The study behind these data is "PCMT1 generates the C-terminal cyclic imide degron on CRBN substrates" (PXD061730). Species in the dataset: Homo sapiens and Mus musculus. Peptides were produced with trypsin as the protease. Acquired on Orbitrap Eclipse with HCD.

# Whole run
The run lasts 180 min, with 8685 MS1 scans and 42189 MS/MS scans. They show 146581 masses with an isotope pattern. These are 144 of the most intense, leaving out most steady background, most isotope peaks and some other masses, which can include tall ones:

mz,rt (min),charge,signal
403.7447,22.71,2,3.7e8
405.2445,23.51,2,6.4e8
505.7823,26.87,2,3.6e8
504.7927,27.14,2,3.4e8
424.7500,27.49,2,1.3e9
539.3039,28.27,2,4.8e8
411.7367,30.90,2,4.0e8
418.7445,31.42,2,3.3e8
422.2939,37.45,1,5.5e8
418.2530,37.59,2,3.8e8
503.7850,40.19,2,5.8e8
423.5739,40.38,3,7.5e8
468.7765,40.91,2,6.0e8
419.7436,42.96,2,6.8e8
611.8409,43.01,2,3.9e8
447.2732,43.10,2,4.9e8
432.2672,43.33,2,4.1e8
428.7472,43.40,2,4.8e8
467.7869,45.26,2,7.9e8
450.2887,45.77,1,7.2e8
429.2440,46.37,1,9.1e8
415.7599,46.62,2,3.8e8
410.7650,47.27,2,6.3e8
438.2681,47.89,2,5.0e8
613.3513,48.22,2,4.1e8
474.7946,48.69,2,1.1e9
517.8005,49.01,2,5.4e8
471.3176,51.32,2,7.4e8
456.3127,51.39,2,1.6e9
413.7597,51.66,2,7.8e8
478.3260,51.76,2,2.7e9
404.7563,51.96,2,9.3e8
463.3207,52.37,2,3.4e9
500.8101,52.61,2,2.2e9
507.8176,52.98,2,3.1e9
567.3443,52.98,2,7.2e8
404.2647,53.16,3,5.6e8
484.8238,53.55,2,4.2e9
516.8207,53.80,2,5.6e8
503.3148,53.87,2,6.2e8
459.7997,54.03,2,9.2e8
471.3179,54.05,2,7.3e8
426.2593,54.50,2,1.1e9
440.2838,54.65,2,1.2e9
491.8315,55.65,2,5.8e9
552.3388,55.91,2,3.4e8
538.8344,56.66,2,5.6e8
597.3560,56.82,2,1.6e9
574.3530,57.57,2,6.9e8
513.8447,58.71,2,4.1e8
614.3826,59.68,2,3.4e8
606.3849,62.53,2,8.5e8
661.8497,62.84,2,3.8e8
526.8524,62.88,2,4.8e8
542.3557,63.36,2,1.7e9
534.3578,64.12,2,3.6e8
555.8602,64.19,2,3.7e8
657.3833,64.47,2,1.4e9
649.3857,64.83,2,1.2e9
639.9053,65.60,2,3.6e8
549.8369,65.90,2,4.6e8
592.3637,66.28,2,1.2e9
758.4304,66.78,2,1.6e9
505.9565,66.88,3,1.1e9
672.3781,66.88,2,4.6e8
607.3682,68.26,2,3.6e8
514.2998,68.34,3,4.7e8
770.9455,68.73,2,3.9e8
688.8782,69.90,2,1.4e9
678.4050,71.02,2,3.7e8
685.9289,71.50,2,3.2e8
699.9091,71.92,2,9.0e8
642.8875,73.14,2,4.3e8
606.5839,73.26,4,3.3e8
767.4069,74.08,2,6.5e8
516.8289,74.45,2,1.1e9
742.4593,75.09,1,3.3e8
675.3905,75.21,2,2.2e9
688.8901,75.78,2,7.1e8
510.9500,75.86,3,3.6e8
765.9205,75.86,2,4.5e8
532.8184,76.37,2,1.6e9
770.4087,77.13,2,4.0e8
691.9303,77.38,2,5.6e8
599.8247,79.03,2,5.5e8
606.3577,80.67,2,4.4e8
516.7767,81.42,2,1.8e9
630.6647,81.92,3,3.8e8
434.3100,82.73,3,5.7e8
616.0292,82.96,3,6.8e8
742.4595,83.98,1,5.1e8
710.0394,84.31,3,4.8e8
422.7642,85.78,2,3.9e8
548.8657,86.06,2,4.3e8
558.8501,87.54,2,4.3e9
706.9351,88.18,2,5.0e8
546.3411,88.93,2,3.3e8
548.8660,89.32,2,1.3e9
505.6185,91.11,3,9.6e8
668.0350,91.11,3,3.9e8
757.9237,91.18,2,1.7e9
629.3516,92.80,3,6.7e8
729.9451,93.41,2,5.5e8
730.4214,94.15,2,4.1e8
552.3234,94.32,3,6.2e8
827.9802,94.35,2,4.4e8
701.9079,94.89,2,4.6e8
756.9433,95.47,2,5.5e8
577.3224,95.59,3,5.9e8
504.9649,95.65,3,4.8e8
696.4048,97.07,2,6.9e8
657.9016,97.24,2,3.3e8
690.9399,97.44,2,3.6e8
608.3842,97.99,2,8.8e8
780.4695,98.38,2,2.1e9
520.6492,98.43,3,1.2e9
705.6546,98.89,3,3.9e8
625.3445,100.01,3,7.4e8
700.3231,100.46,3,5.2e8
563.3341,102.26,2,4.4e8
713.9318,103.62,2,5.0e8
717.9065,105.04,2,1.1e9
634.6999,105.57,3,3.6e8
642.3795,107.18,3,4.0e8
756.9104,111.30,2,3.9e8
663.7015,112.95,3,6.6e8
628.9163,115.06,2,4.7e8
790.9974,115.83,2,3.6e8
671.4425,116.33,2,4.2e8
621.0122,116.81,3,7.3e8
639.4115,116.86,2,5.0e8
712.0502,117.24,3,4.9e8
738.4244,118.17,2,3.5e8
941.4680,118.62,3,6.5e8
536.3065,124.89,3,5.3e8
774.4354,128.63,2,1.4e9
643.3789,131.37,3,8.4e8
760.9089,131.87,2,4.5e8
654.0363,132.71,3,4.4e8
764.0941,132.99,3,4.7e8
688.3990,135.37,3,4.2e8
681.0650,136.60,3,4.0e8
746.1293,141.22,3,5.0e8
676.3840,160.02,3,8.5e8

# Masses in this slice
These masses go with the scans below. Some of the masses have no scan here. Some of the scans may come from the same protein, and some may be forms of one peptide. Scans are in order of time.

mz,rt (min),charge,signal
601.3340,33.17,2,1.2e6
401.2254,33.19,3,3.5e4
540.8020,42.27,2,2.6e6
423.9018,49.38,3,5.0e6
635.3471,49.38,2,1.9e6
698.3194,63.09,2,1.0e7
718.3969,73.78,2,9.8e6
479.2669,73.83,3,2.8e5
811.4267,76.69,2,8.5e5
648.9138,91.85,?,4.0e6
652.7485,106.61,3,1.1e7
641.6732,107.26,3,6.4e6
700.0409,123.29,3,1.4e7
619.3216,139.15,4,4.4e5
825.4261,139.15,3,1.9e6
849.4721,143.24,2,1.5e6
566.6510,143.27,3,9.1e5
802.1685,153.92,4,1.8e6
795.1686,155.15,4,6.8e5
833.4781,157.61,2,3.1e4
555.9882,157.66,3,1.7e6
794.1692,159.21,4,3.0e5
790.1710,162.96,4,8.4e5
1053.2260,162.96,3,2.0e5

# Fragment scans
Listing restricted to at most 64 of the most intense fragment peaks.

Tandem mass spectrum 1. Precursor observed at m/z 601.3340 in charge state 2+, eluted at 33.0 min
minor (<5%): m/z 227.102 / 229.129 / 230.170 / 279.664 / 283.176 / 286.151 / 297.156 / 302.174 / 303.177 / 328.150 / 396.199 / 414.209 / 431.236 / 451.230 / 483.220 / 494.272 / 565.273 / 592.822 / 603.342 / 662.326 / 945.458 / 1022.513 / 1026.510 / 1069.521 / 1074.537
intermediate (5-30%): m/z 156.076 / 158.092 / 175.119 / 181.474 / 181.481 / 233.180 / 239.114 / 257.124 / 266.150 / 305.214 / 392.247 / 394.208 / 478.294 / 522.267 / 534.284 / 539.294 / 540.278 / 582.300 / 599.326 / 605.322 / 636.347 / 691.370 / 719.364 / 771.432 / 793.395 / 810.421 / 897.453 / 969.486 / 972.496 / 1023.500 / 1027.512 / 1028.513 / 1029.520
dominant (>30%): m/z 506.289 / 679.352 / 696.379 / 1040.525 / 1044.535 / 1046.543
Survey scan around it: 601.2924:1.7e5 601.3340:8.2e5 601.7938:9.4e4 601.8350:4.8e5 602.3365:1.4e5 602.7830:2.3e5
First choice: (tmtpro)-SNPPAQGAR
Estimated probability: 99%
Also possible: none
Peak annotations: 175.12 is y1; 303.18 is y3; 431.24 is y4; 599.33 is y6; 696.38 is y7; 810.42 is y8; 392.25 is b1; 506.29 is b2; 603.34 is b3; 771.43 is b5; 158.09 is y1-NH3; 229.13 is y2-NH3; 286.15 is y3-NH3; 414.21 is y4-NH3; 582.30 is y6-NH3; 679.35 is y7-NH3; 793.40 is y8-NH3; 478.29 is a2; 592.82 is parent-NH3 2+; 257.12 is int AQG; 266.15 is int PPA; 297.16 is int PAQ; 394.21 is int PPAQ; 451.23 is int PPAQG; 522.27 is int PPAQGA; 305.21 is whole tag

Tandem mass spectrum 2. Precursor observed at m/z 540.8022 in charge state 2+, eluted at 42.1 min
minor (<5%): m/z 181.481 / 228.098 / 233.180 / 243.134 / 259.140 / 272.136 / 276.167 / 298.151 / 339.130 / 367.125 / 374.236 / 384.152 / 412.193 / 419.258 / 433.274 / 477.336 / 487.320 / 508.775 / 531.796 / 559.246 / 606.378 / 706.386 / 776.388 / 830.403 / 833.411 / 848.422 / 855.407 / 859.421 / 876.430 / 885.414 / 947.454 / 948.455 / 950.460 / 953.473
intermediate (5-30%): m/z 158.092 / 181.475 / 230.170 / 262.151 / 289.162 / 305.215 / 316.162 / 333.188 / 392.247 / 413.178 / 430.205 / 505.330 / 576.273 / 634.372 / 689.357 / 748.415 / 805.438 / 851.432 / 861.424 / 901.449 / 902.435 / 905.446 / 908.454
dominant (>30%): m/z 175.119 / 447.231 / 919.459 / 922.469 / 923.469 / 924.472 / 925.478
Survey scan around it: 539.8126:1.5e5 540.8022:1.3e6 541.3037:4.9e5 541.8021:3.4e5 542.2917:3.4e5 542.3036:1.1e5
First choice: (tmtpro)-SLENGTR
Estimated probability: 99%
Also possible: none
Peak annotations: 175.12 is y1; 276.17 is y2; 333.19 is y3; 447.23 is y4; 576.27 is y5; 689.36 is y6; 392.25 is b1; 505.33 is b2; 634.37 is b3; 748.42 is b4; 805.44 is b5; 158.09 is y1-NH3; 259.14 is y2-NH3; 316.16 is y3-NH3; 430.21 is y4-NH3; 559.25 is y5-NH3; 487.32 is b2-H2O; 477.34 is a2; 606.38 is a3; 531.80 is parent-H2O 2+; 305.22 is whole tag

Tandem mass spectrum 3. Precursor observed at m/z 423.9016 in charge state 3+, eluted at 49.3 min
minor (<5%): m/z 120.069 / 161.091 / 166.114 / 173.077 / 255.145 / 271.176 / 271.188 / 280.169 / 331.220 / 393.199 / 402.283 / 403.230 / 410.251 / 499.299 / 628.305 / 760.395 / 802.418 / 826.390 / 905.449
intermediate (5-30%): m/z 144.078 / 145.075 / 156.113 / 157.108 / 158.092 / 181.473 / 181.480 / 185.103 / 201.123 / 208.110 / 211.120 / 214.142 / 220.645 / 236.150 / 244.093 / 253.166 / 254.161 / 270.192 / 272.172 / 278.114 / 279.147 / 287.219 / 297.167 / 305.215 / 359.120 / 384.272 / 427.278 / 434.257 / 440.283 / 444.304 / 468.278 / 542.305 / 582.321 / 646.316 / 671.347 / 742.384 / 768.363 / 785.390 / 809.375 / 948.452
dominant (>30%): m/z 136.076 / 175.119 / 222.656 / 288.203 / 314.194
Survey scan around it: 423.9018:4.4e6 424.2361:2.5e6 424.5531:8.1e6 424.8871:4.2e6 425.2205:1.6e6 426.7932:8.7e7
First choice: (tmtpro)-YNEDIRR
Estimated probability: 99%
Also possible: none
Peak annotations: 175.12 is y1; 331.22 is y2; 166.11 is y2 2+; 444.30 is y3; 222.66 is y3 2+; 280.17 is y4 2+; 802.42 is y6; 468.28 is b1; 582.32 is b2; 826.39 is b4; 157.11 is y1-H2O; 158.09 is y1-NH3; 314.19 is y2-NH3; 427.28 is y3-NH3; 214.14 is y3-NH3 2+; 542.31 is y4-NH3; 671.35 is y5-NH3; 785.39 is y6-NH3; 393.20 is y6-NH3 2+; 440.28 is a1; 244.09 is int NE; 270.19 is int IR; 359.12 is int NED; 136.08 is immonium Y; 305.22 is whole tag

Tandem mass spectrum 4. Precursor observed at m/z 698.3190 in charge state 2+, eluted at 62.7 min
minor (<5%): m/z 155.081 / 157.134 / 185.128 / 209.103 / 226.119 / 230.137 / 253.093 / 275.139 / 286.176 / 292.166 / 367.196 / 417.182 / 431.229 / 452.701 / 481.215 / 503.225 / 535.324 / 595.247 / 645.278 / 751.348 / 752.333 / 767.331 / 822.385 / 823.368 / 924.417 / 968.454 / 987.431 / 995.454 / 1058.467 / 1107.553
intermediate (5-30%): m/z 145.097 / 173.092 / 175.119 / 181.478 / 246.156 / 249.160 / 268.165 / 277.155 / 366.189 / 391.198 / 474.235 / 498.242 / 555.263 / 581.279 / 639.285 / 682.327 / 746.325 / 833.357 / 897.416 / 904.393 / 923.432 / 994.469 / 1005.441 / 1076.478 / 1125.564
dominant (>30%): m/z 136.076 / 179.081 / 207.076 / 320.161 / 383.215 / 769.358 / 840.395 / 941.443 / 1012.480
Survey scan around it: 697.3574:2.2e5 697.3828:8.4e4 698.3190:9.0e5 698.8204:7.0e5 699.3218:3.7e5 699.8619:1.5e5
First choice: no peptide assigned

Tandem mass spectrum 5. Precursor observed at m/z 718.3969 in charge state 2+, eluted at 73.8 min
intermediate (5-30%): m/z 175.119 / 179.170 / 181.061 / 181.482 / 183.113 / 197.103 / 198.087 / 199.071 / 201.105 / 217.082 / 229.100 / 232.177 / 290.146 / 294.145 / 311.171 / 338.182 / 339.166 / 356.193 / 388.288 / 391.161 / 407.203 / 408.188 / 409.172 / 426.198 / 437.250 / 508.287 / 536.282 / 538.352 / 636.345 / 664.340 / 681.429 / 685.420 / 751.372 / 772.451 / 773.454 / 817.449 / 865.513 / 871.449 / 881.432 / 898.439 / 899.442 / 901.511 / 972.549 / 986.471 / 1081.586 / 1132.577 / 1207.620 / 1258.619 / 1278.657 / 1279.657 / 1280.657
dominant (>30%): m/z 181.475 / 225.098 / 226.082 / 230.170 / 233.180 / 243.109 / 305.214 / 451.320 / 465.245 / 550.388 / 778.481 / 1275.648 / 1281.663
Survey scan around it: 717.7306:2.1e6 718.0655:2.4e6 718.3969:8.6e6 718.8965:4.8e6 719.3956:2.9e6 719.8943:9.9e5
First choice: (tmtpro)-C(cam)AQSFSK(tmtpro)
Estimated probability: 99%
Also possible: none
Peak annotations: 451.32 is y1; 538.35 is y2; 685.42 is y3; 772.45 is y4; 465.25 is b1; 536.28 is b2; 664.34 is b3; 751.37 is b4; 898.44 is b5; 437.25 is a1; 508.29 is a2; 636.35 is a3; 305.21 is whole tag

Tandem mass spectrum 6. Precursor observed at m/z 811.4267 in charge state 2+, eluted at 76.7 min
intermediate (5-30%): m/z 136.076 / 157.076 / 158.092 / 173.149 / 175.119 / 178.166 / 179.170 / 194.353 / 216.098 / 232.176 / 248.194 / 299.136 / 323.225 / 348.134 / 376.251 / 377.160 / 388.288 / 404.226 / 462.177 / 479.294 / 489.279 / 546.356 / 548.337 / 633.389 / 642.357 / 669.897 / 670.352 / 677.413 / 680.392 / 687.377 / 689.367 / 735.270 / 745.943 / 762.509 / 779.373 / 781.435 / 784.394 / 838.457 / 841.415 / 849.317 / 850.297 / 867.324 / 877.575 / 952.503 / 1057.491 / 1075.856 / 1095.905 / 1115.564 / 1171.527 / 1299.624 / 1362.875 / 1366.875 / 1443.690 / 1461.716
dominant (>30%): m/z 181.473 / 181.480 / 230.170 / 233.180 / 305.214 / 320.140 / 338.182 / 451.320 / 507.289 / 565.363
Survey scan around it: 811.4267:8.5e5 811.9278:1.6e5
First choice: (tmtpro)-W(ox)YNGTDNK(tmtpro)
Estimated probability: 90%
Also possible: none
Peak annotations: 451.32 is y1; 565.36 is y2; 680.39 is y3; 781.44 is y4; 838.46 is y5; 952.50 is y6; 1115.56 is y7; 507.29 is b1; 670.35 is b2; 784.39 is b3; 841.42 is b4; 1057.49 is b6; 1171.53 is b7; 548.34 is y2-NH3; 479.29 is a1; 642.36 is a2; 136.08 is immonium Y; 305.21 is whole tag

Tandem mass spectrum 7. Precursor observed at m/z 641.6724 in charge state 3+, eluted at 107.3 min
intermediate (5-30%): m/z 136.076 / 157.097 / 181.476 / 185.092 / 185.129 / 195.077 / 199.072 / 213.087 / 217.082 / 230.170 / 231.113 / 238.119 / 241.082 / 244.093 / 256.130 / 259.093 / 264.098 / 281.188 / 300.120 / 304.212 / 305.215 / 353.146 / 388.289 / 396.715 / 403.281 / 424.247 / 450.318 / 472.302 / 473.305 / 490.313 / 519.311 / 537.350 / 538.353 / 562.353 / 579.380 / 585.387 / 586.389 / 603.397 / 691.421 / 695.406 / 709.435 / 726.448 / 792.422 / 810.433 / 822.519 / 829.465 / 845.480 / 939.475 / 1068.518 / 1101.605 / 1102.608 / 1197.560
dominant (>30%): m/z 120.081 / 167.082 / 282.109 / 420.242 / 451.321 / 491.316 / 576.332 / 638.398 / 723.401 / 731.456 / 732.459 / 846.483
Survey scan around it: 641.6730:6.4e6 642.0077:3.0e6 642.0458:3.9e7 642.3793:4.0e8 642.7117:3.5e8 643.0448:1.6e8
First choice: (tmtpro)-DVGFSEEEFQK(tmtpro)
Estimated probability: 99%
Also possible: none
Peak annotations: 451.32 is y1; 579.38 is y2; 726.45 is y3; 420.24 is b1; 519.31 is b2; 576.33 is b3; 723.40 is b4; 810.43 is b5; 939.48 is b6; 1068.52 is b7; 1197.56 is b8; 562.35 is y2-NH3; 792.42 is b5-H2O; 491.32 is a2; 695.41 is a4; 120.08 is immonium F; 305.22 is whole tag

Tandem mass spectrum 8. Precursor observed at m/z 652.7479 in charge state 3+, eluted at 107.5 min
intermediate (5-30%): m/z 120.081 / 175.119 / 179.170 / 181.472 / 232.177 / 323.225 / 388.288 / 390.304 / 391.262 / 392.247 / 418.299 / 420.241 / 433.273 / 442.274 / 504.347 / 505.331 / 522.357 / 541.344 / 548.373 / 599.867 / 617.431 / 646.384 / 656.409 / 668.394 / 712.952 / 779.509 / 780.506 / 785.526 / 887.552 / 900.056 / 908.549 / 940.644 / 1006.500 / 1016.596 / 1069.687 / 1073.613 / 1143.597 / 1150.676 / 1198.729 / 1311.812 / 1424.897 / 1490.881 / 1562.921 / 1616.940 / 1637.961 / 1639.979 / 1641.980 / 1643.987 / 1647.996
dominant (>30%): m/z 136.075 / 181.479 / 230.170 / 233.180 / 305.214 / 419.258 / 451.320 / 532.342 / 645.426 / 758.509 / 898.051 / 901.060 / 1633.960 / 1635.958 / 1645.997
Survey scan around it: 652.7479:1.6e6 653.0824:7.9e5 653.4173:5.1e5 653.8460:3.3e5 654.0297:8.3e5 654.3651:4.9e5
First choice: (tmtpro)-NLLLEDAK(tmtpro)K(tmtpro)
Estimated probability: 65%
Also possible: (tmtpro)-NLLELDAK(tmtpro)K(tmtpro) (confidence 10%)
Peak annotations under the best match: 451.32 is y1; 1069.69 is y4; 1198.73 is y5; 599.87 is y5 2+; 1311.81 is y6; 656.41 is y6 2+; 1424.90 is y7; 712.95 is y7 2+; 419.26 is b1; 532.34 is b2; 645.43 is b3; 758.51 is b4; 887.55 is b5; 1073.61 is b7; 391.26 is a1; 504.35 is a2; 617.43 is a3; 305.21 is whole tag

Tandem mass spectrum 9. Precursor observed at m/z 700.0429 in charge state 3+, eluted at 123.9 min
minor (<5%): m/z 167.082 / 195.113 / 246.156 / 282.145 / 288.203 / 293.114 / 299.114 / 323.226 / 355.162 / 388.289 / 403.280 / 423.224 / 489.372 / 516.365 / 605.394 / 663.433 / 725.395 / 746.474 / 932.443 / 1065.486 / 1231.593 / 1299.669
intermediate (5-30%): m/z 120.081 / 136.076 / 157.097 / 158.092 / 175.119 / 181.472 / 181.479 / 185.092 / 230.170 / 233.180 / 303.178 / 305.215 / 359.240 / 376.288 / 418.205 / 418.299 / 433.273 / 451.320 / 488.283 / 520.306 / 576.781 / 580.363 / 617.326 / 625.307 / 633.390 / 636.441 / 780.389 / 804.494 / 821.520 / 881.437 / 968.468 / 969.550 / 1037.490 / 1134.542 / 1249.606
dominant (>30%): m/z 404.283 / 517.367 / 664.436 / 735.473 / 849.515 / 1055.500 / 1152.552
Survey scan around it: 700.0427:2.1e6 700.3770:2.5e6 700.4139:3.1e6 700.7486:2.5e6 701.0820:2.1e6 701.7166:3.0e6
First choice: (tmtpro)-VLFANPPSSTYEEALR
Estimated probability: 99%
Also possible: none
Peak annotations: 175.12 is y1; 288.20 is y2; 359.24 is y3; 488.28 is y4; 617.33 is y5; 780.39 is y6; 881.44 is y7; 968.47 is y8; 1055.50 is y9; 1152.55 is y10; 576.78 is y10 2+; 1249.61 is y11; 625.31 is y11 2+; 404.28 is b1; 517.37 is b2; 664.44 is b3; 735.47 is b4; 849.52 is b5; 158.09 is y1-NH3; 1037.49 is y9-H2O; 1134.54 is y10-H2O; 1231.59 is y11-H2O; 376.29 is a1; 489.37 is a2; 636.44 is a3; 821.52 is a5; 157.10 is int PS-CO; 167.08 is int PS-H2O; 185.09 is int PS; 195.11 is int PP; 282.15 is int PPS; 293.11 is int YE; 120.08 is immonium F; 136.08 is immonium Y; 305.22 is whole tag

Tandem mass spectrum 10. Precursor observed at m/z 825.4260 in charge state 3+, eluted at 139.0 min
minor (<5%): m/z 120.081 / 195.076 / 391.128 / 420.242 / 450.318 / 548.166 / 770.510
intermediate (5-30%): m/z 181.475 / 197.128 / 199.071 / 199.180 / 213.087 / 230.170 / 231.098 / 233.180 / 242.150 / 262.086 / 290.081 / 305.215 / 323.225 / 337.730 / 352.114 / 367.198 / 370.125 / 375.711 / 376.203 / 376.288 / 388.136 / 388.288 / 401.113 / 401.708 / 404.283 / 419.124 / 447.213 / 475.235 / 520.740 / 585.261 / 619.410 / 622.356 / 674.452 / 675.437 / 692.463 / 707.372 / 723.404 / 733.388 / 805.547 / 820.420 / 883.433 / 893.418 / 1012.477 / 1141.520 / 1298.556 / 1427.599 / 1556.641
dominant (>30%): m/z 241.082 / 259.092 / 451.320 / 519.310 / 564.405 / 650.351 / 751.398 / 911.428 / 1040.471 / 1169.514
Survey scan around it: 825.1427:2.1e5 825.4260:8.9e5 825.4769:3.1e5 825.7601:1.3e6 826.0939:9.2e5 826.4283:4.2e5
First choice: (tmtpro)-VDMTC(cam)EEEEELLQLK(tmtpro)
Estimated probability: 99%
Also possible: none
Peak annotations: 451.32 is y1; 564.41 is y2; 692.46 is y3; 805.55 is y4; 404.28 is b1; 519.31 is b2; 650.35 is b3; 751.40 is b4; 911.43 is b5; 1040.47 is b6; 1169.51 is b7; 1298.56 is b8; 1427.60 is b9; 1556.64 is b10; 674.45 is y3-H2O; 675.44 is y3-NH3; 733.39 is b4-H2O; 893.42 is b5-H2O; 376.29 is a1; 622.36 is a3; 723.40 is a4; 883.43 is a5; 1012.48 is a6; 1141.52 is a7; 231.10 is int EE-CO; 241.08 is int EE-H2O; 242.15 is int LQ; 259.09 is int EE; 262.09 is int TC(cam); 290.08 is int C(cam)E; 370.13 is int EEE-H2O; 388.14 is int EEE; 391.13 is int TC(cam)E; 401.11 is int C(cam)EE-H2O; 419.12 is int C(cam)EE; 548.17 is int C(cam)EEE; 305.22 is whole tag

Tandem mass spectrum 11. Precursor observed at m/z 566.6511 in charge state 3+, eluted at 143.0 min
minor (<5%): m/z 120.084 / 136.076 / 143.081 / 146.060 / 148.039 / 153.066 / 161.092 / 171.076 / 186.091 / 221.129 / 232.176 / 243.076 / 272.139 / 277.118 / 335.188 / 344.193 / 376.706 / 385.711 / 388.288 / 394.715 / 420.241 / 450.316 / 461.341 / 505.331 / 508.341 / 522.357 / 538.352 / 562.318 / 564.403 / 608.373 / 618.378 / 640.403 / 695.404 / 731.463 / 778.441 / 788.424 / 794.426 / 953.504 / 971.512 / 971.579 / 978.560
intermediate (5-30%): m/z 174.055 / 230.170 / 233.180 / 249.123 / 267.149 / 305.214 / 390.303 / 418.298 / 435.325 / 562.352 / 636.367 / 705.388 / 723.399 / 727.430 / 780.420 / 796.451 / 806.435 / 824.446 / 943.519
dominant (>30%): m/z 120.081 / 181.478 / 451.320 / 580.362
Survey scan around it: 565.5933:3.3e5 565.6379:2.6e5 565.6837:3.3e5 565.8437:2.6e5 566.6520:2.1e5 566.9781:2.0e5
First choice: (tmtpro)-LW(diox)STFFEK(tmtpro)
Estimated probability: 90%
Also possible: none
Peak annotations: 451.32 is y1; 580.36 is y2; 727.43 is y3; 418.30 is b1; 636.37 is b2; 723.40 is b3; 824.45 is b4; 971.51 is b5; 562.35 is y2-H2O; 705.39 is b3-H2O; 806.44 is b4-H2O; 953.50 is b5-H2O; 390.30 is a1; 608.37 is a2; 695.40 is a3; 796.45 is a4; 943.52 is a5; 221.13 is int TF-CO; 249.12 is int TF; 277.12 is int FE; 120.08 is immonium F; 305.21 is whole tag

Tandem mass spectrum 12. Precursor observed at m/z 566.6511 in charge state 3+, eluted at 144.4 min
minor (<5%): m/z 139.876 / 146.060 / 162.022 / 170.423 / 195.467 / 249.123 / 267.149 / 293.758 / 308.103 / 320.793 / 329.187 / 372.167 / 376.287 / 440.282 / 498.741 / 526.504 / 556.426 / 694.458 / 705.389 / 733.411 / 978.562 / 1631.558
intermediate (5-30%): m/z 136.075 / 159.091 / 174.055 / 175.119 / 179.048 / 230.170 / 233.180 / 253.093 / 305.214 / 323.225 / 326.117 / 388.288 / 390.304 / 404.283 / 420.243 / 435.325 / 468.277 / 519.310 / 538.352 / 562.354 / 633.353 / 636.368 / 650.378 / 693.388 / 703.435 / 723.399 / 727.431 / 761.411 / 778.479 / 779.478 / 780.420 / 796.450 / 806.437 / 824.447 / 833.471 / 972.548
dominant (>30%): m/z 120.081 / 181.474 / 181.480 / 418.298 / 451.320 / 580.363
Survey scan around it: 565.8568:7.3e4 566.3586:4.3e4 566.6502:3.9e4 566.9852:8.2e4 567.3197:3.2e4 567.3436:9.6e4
The same precursor as scan 11. Shared peaks include scan 11's b1, b2, b3, b4, y1, y2 and y3.
First choice: (tmtpro)-LW(diox)STFFEK(tmtpro)
Estimated probability: 90%
Also possible: none
Peak annotations: 451.32 is y1; 580.36 is y2; 727.43 is y3; 418.30 is b1; 636.37 is b2; 723.40 is b3; 824.45 is b4; 562.35 is y2-H2O; 705.39 is b3-H2O; 806.44 is b4-H2O; 390.30 is a1; 796.45 is a4; 120.08 is immonium F; 159.09 is immonium W; 305.21 is whole tag

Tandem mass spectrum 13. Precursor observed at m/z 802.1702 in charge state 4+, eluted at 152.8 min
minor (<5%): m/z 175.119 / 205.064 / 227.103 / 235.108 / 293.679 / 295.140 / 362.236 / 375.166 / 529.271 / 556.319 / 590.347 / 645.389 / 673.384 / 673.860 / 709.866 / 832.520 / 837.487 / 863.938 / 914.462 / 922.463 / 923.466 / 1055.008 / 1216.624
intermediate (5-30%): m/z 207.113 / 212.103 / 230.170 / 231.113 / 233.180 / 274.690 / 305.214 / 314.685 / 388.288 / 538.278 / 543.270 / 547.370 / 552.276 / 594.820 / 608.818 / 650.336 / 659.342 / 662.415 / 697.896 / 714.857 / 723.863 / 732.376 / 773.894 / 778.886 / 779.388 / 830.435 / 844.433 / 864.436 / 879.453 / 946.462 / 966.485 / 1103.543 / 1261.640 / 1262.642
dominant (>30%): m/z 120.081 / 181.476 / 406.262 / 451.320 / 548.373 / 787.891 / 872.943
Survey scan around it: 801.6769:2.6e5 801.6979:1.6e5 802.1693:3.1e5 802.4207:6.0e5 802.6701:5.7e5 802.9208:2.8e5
First choice: (tmtpro)-TPGTW(diox)SHITEQIGM(ox)FSFTGLNPK(tmtpro)
Estimated probability: 85%
Also possible: none
Peak annotations: 451.32 is y1; 548.37 is y2; 274.69 is y2 2+; 662.42 is y3; 832.52 is y5; 406.26 is b1; 879.45 is b5; 966.49 is b6; 1103.54 is b7; 552.28 is b7 2+; 1216.62 is b8; 608.82 is b8 2+; 659.34 is b9 2+; 723.86 is b10 2+; 787.89 is b11 2+; 844.43 is b12 2+; 872.94 is b13 2+; 946.46 is b14 2+; 645.39 is y3-NH3; 543.27 is b7-H2O 2+; 650.34 is b9-H2O 2+; 714.86 is b10-H2O 2+; 778.89 is b11-H2O 2+; 863.94 is b13-H2O 2+; 864.44 is b13-NH3 2+; 1055.01 is b16-NH3 2+; 205.06 is int GM(ox); 207.11 is int FS-CO; 212.10 is int NP; 235.11 is int FS; 120.08 is immonium F; 305.21 is whole tag; 779.39 is b11-H2O 2+ isotope

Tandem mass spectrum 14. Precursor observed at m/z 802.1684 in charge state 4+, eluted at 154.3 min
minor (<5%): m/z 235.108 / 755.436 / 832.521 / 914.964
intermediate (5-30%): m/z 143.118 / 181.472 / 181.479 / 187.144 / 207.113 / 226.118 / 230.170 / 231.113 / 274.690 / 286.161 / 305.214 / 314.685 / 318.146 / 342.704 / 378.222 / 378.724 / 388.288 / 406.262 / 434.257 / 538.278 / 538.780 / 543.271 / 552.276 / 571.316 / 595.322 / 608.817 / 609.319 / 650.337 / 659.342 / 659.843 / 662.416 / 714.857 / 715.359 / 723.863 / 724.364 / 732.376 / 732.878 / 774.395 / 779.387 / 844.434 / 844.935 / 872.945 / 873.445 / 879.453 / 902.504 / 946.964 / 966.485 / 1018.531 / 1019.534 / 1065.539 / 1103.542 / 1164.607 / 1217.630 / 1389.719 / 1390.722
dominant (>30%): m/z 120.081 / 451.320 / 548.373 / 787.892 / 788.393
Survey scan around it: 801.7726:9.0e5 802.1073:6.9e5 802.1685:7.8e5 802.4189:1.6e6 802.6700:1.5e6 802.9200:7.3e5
The same precursor as scan 13. The peaks in common include that scan's b11 2+, b12 2+, b13 2+, y1, y2, y2 2+, y3 and y5.
First choice: (tmtpro)-TPGTW(diox)SHITEQIGM(ox)FSFTGLNPK(tmtpro)
Estimated probability: 85%
Also possible: none
Peak annotations: 451.32 is y1; 548.37 is y2; 274.69 is y2 2+; 662.42 is y3; 832.52 is y5; 406.26 is b1; 879.45 is b5; 966.49 is b6; 1103.54 is b7; 552.28 is b7 2+; 608.82 is b8 2+; 659.34 is b9 2+; 723.86 is b10 2+; 787.89 is b11 2+; 844.43 is b12 2+; 872.95 is b13 2+; 543.27 is b7-H2O 2+; 650.34 is b9-H2O 2+; 714.86 is b10-H2O 2+; 779.39 is b11-NH3 2+; 207.11 is int FS-CO; 235.11 is int FS; 318.15 is int IGM(ox); 120.08 is immonium F; 305.21 is whole tag; 609.32 is b8 2+ isotope; 659.84 is b9 2+ isotope; 715.36 is b10-H2O 2+ isotope; 724.36 is b10 2+ isotope; 788.39 is b11 2+ isotope; 844.94 is b12 2+ isotope; 873.45 is b13 2+ isotope

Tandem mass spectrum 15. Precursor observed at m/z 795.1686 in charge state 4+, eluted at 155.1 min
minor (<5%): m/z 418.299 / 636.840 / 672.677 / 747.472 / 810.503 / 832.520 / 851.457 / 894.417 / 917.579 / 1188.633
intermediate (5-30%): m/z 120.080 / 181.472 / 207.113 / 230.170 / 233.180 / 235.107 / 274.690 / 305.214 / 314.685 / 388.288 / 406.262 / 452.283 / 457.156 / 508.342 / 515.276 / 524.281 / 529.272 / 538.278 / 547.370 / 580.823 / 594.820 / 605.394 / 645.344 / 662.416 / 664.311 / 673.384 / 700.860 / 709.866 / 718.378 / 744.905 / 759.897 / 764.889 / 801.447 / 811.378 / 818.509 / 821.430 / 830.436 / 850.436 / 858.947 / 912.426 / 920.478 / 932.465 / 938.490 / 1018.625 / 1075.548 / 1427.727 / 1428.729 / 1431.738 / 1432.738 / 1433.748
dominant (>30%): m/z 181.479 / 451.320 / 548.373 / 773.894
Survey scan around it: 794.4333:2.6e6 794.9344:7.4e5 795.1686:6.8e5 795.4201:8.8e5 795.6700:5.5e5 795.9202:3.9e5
Compared with scan 14, the neutral mass is about 28.00 Da lighter. Shared peaks include that scan's b1, y1, y2, y2 2+, y3 and y5. Shifted by that mass, divided by the ion's charge: that scan's b5 to 851.46, b6 to 938.49, b7 to 1075.55, b7 2+ to 538.28, b8 2+ to 594.82.
First choice: (tmtpro)-TPGTW(kyn)SHITEQIGM(ox)FSFTGLNPK(tmtpro)
Estimated probability: 85%
Also possible: none
Peak annotations: 451.32 is y1; 548.37 is y2; 274.69 is y2 2+; 662.42 is y3; 832.52 is y5; 759.90 is y11 2+; 406.26 is b1; 851.46 is b5; 938.49 is b6; 1075.55 is b7; 538.28 is b7 2+; 1188.63 is b8; 594.82 is b8 2+; 645.34 is b9 2+; 709.87 is b10 2+; 773.89 is b11 2+; 830.44 is b12 2+; 858.95 is b13 2+; 932.47 is b14 2+; 920.48 is b6-H2O; 529.27 is b7-H2O 2+; 700.86 is b10-H2O 2+; 764.89 is b11-H2O 2+; 821.43 is b12-H2O 2+; 850.44 is b13-NH3 2+; 207.11 is int FS-CO; 235.11 is int FS; 120.08 is immonium F; 305.21 is whole tag

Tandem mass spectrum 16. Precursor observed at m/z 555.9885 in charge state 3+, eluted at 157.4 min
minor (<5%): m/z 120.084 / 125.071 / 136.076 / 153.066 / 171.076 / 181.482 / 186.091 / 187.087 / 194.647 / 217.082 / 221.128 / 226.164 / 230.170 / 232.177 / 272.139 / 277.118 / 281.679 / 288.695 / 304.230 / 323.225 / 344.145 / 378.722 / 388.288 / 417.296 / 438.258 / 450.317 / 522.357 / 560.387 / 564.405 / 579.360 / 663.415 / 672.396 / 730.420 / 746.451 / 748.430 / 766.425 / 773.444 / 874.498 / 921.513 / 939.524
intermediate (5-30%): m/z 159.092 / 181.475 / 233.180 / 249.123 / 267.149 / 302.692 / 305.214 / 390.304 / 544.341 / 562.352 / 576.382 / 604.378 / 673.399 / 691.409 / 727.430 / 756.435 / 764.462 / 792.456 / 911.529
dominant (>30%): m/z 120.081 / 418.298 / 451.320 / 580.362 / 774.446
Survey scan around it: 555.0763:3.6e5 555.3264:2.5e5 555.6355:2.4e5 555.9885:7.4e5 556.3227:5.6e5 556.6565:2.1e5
Compared with scan 11, this peptide measures about 31.99 Da lighter. Shared peaks include scan 11's b1, y1, y2 and y3. Moved by the same mass: scan 11's b2 to 604.38, b3 to 691.41, b4 to 792.46, b5 to 939.52.
First choice: (tmtpro)-LWSTFFEK(tmtpro)
Estimated probability: 99%
Also possible: none
Peak annotations: 451.32 is y1; 226.16 is y1 2+; 580.36 is y2; 727.43 is y3; 874.50 is y4; 418.30 is b1; 604.38 is b2; 691.41 is b3; 792.46 is b4; 939.52 is b5; 562.35 is y2-H2O; 281.68 is y2-H2O 2+; 673.40 is b3-H2O; 774.45 is b4-H2O; 921.51 is b5-H2O; 390.30 is a1; 576.38 is a2; 663.42 is a3; 764.46 is a4; 911.53 is a5; 221.13 is int TF-CO; 249.12 is int TF; 277.12 is int FE; 120.08 is immonium F; 159.09 is immonium W; 305.21 is whole tag

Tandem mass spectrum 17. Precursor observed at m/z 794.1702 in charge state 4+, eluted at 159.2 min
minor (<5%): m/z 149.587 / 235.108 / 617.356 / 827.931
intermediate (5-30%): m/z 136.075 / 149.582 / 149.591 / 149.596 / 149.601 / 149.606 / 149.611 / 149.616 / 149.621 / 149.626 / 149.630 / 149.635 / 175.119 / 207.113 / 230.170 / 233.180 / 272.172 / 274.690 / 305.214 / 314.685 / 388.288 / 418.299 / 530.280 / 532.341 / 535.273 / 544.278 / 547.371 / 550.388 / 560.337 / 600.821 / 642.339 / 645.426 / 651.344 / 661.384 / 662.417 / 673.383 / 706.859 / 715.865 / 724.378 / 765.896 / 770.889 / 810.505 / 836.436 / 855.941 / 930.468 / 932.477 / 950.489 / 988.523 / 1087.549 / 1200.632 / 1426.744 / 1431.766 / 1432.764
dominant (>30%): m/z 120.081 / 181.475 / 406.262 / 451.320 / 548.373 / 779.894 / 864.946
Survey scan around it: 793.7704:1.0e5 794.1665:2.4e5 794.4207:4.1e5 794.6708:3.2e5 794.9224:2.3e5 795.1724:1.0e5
Compared with scan 15, the neutral mass is about 3.99 Da lighter. The peaks in common include that scan's b1, y1, y2, y2 2+ and y3. Shifted by that mass, divided by the ion's charge: that scan's b14 2+ to 930.47.
First choice: (tmtpro)-TPGTW(ox)SHITEQIGMFSFTGLNPK(tmtpro)
Estimated probability: 75%
Also possible: none
Peak annotations: 451.32 is y1; 548.37 is y2; 274.69 is y2 2+; 662.42 is y3; 406.26 is b1; 560.34 is b3; 661.38 is b4; 950.49 is b6; 1087.55 is b7; 544.28 is b7 2+; 1200.63 is b8; 600.82 is b8 2+; 651.34 is b9 2+; 715.87 is b10 2+; 779.89 is b11 2+; 836.44 is b12 2+; 864.95 is b13 2+; 930.47 is b14 2+; 932.48 is b6-H2O; 535.27 is b7-H2O 2+; 642.34 is b9-H2O 2+; 706.86 is b10-H2O 2+; 770.89 is b11-H2O 2+; 827.93 is b12-NH3 2+; 855.94 is b13-H2O 2+; 532.34 is a3; 207.11 is int FS-CO; 235.11 is int FS; 120.08 is immonium F; 305.21 is whole tag

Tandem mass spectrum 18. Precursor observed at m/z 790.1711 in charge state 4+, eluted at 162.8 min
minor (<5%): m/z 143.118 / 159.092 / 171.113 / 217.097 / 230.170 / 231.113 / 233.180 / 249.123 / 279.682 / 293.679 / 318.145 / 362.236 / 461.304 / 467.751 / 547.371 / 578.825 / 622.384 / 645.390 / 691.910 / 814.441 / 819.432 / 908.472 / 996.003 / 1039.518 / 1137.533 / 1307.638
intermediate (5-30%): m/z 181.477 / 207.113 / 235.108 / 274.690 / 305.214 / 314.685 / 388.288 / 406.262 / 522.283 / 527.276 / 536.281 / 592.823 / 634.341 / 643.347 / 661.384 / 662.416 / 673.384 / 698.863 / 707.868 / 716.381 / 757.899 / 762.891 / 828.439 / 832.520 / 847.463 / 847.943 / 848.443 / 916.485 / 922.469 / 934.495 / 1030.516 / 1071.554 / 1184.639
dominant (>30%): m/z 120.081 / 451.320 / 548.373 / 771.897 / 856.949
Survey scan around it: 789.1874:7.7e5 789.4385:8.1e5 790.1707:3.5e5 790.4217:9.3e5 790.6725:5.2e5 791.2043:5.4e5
Compared with scan 15, the neutral mass is about 19.99 Da lighter. Shared peaks include scan 15's b1, y1, y2, y2 2+, y3 and y5. Moved by the same mass, divided by the ion's charge: scan 15's b14 2+ to 922.47.
First choice: (tmtpro)-TPGTWSHITEQIGMFSFTGLNPK(tmtpro)
Estimated probability: 99%
Also possible: none
Peak annotations: 451.32 is y1; 548.37 is y2; 274.69 is y2 2+; 662.42 is y3; 832.52 is y5; 406.26 is b1; 661.38 is b4; 847.46 is b5; 934.50 is b6; 1071.55 is b7; 536.28 is b7 2+; 1184.64 is b8; 592.82 is b8 2+; 643.35 is b9 2+; 707.87 is b10 2+; 771.90 is b11 2+; 828.44 is b12 2+; 856.95 is b13 2+; 922.47 is b14 2+; 996.00 is b15 2+; 1039.52 is b16 2+; 645.39 is y3-NH3; 916.49 is b6-H2O; 527.28 is b7-H2O 2+; 634.34 is b9-H2O 2+; 698.86 is b10-H2O 2+; 762.89 is b11-H2O 2+; 819.43 is b12-H2O 2+; 847.94 is b13-H2O 2+; 848.44 is b13-NH3 2+; 1030.52 is b16-H2O 2+; 143.12 is int IG-CO; 171.11 is int IG; 207.11 is int FS-CO; 217.10 is int FS-H2O; 231.11 is int FT-H2O; 235.11 is int FS; 249.12 is int FT; 120.08 is immonium F; 159.09 is immonium W; 305.21 is whole tag

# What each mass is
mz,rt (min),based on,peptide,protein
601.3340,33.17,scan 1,(tmtpro)-SNPPAQGAR,Got1
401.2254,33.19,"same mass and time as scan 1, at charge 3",(tmtpro)-SNPPAQGAR,Got1
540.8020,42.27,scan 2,(tmtpro)-SLENGTR,Fkbp8
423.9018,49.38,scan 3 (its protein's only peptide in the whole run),(tmtpro)-YNEDIRR,Fis1 (rests on one peptide)
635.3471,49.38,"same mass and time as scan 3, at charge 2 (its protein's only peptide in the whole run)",(tmtpro)-YNEDIRR,Fis1 (rests on one peptide)
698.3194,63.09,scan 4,unknown,-
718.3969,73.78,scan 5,(tmtpro)-C(cam)AQSFSK(tmtpro),Got1
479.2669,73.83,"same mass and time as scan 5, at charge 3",(tmtpro)-C(cam)AQSFSK(tmtpro),Got1
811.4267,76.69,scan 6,(tmtpro)-W(ox)YNGTDNK(tmtpro),Got1
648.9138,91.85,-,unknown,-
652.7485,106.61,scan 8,(tmtpro)-NLLLEDAK(tmtpro)K(tmtpro) (uncertain),-
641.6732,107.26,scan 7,(tmtpro)-DVGFSEEEFQK(tmtpro),Rilpl1
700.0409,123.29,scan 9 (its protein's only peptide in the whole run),(tmtpro)-VLFANPPSSTYEEALR,Rmdn1 (rests on one peptide)
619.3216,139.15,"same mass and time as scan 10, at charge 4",(tmtpro)-VDMTC(cam)EEEEELLQLK(tmtpro),Fkbp8
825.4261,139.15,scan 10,(tmtpro)-VDMTC(cam)EEEEELLQLK(tmtpro),Fkbp8
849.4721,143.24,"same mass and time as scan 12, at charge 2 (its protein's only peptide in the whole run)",(tmtpro)-LW(diox)STFFEK(tmtpro),Akr1b10 (rests on one peptide)
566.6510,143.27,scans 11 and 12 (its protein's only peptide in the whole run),(tmtpro)-LW(diox)STFFEK(tmtpro),Akr1b10 (rests on one peptide)
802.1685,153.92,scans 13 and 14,(tmtpro)-TPGTW(diox)SHITEQIGM(ox)FSFTGLNPK(tmtpro),Got1
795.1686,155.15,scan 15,(tmtpro)-TPGTW(kyn)SHITEQIGM(ox)FSFTGLNPK(tmtpro),Got1
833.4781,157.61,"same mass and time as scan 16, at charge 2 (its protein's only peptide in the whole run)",(tmtpro)-LWSTFFEK(tmtpro),Akr1b10 (rests on one peptide)
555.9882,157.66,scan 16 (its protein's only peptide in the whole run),(tmtpro)-LWSTFFEK(tmtpro),Akr1b10 (rests on one peptide)
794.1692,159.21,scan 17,(tmtpro)-TPGTW(ox)SHITEQIGMFSFTGLNPK(tmtpro) (uncertain),"Got1, if the peptide is right"
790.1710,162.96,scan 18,(tmtpro)-TPGTWSHITEQIGMFSFTGLNPK(tmtpro),Got1
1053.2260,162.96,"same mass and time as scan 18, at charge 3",(tmtpro)-TPGTWSHITEQIGMFSFTGLNPK(tmtpro),Got1

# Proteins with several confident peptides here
- Scans 1, 5, 6, 13, 14, 15 and 18: 4 peptides of Aspartate aminotransferase, cytoplasmic (Got1, P05201). These scans cover residues 123-130, 253-259, 297-305 and 347-369 of its 413 residues. Scan 17 may belong here too.
- Scans 2 and 10: 2 peptides of Peptidyl-prolyl cis-trans isomerase FKBP8 (Fkbp8, O35465). These scans cover residues 120-126 and 247-261 of its 402 residues.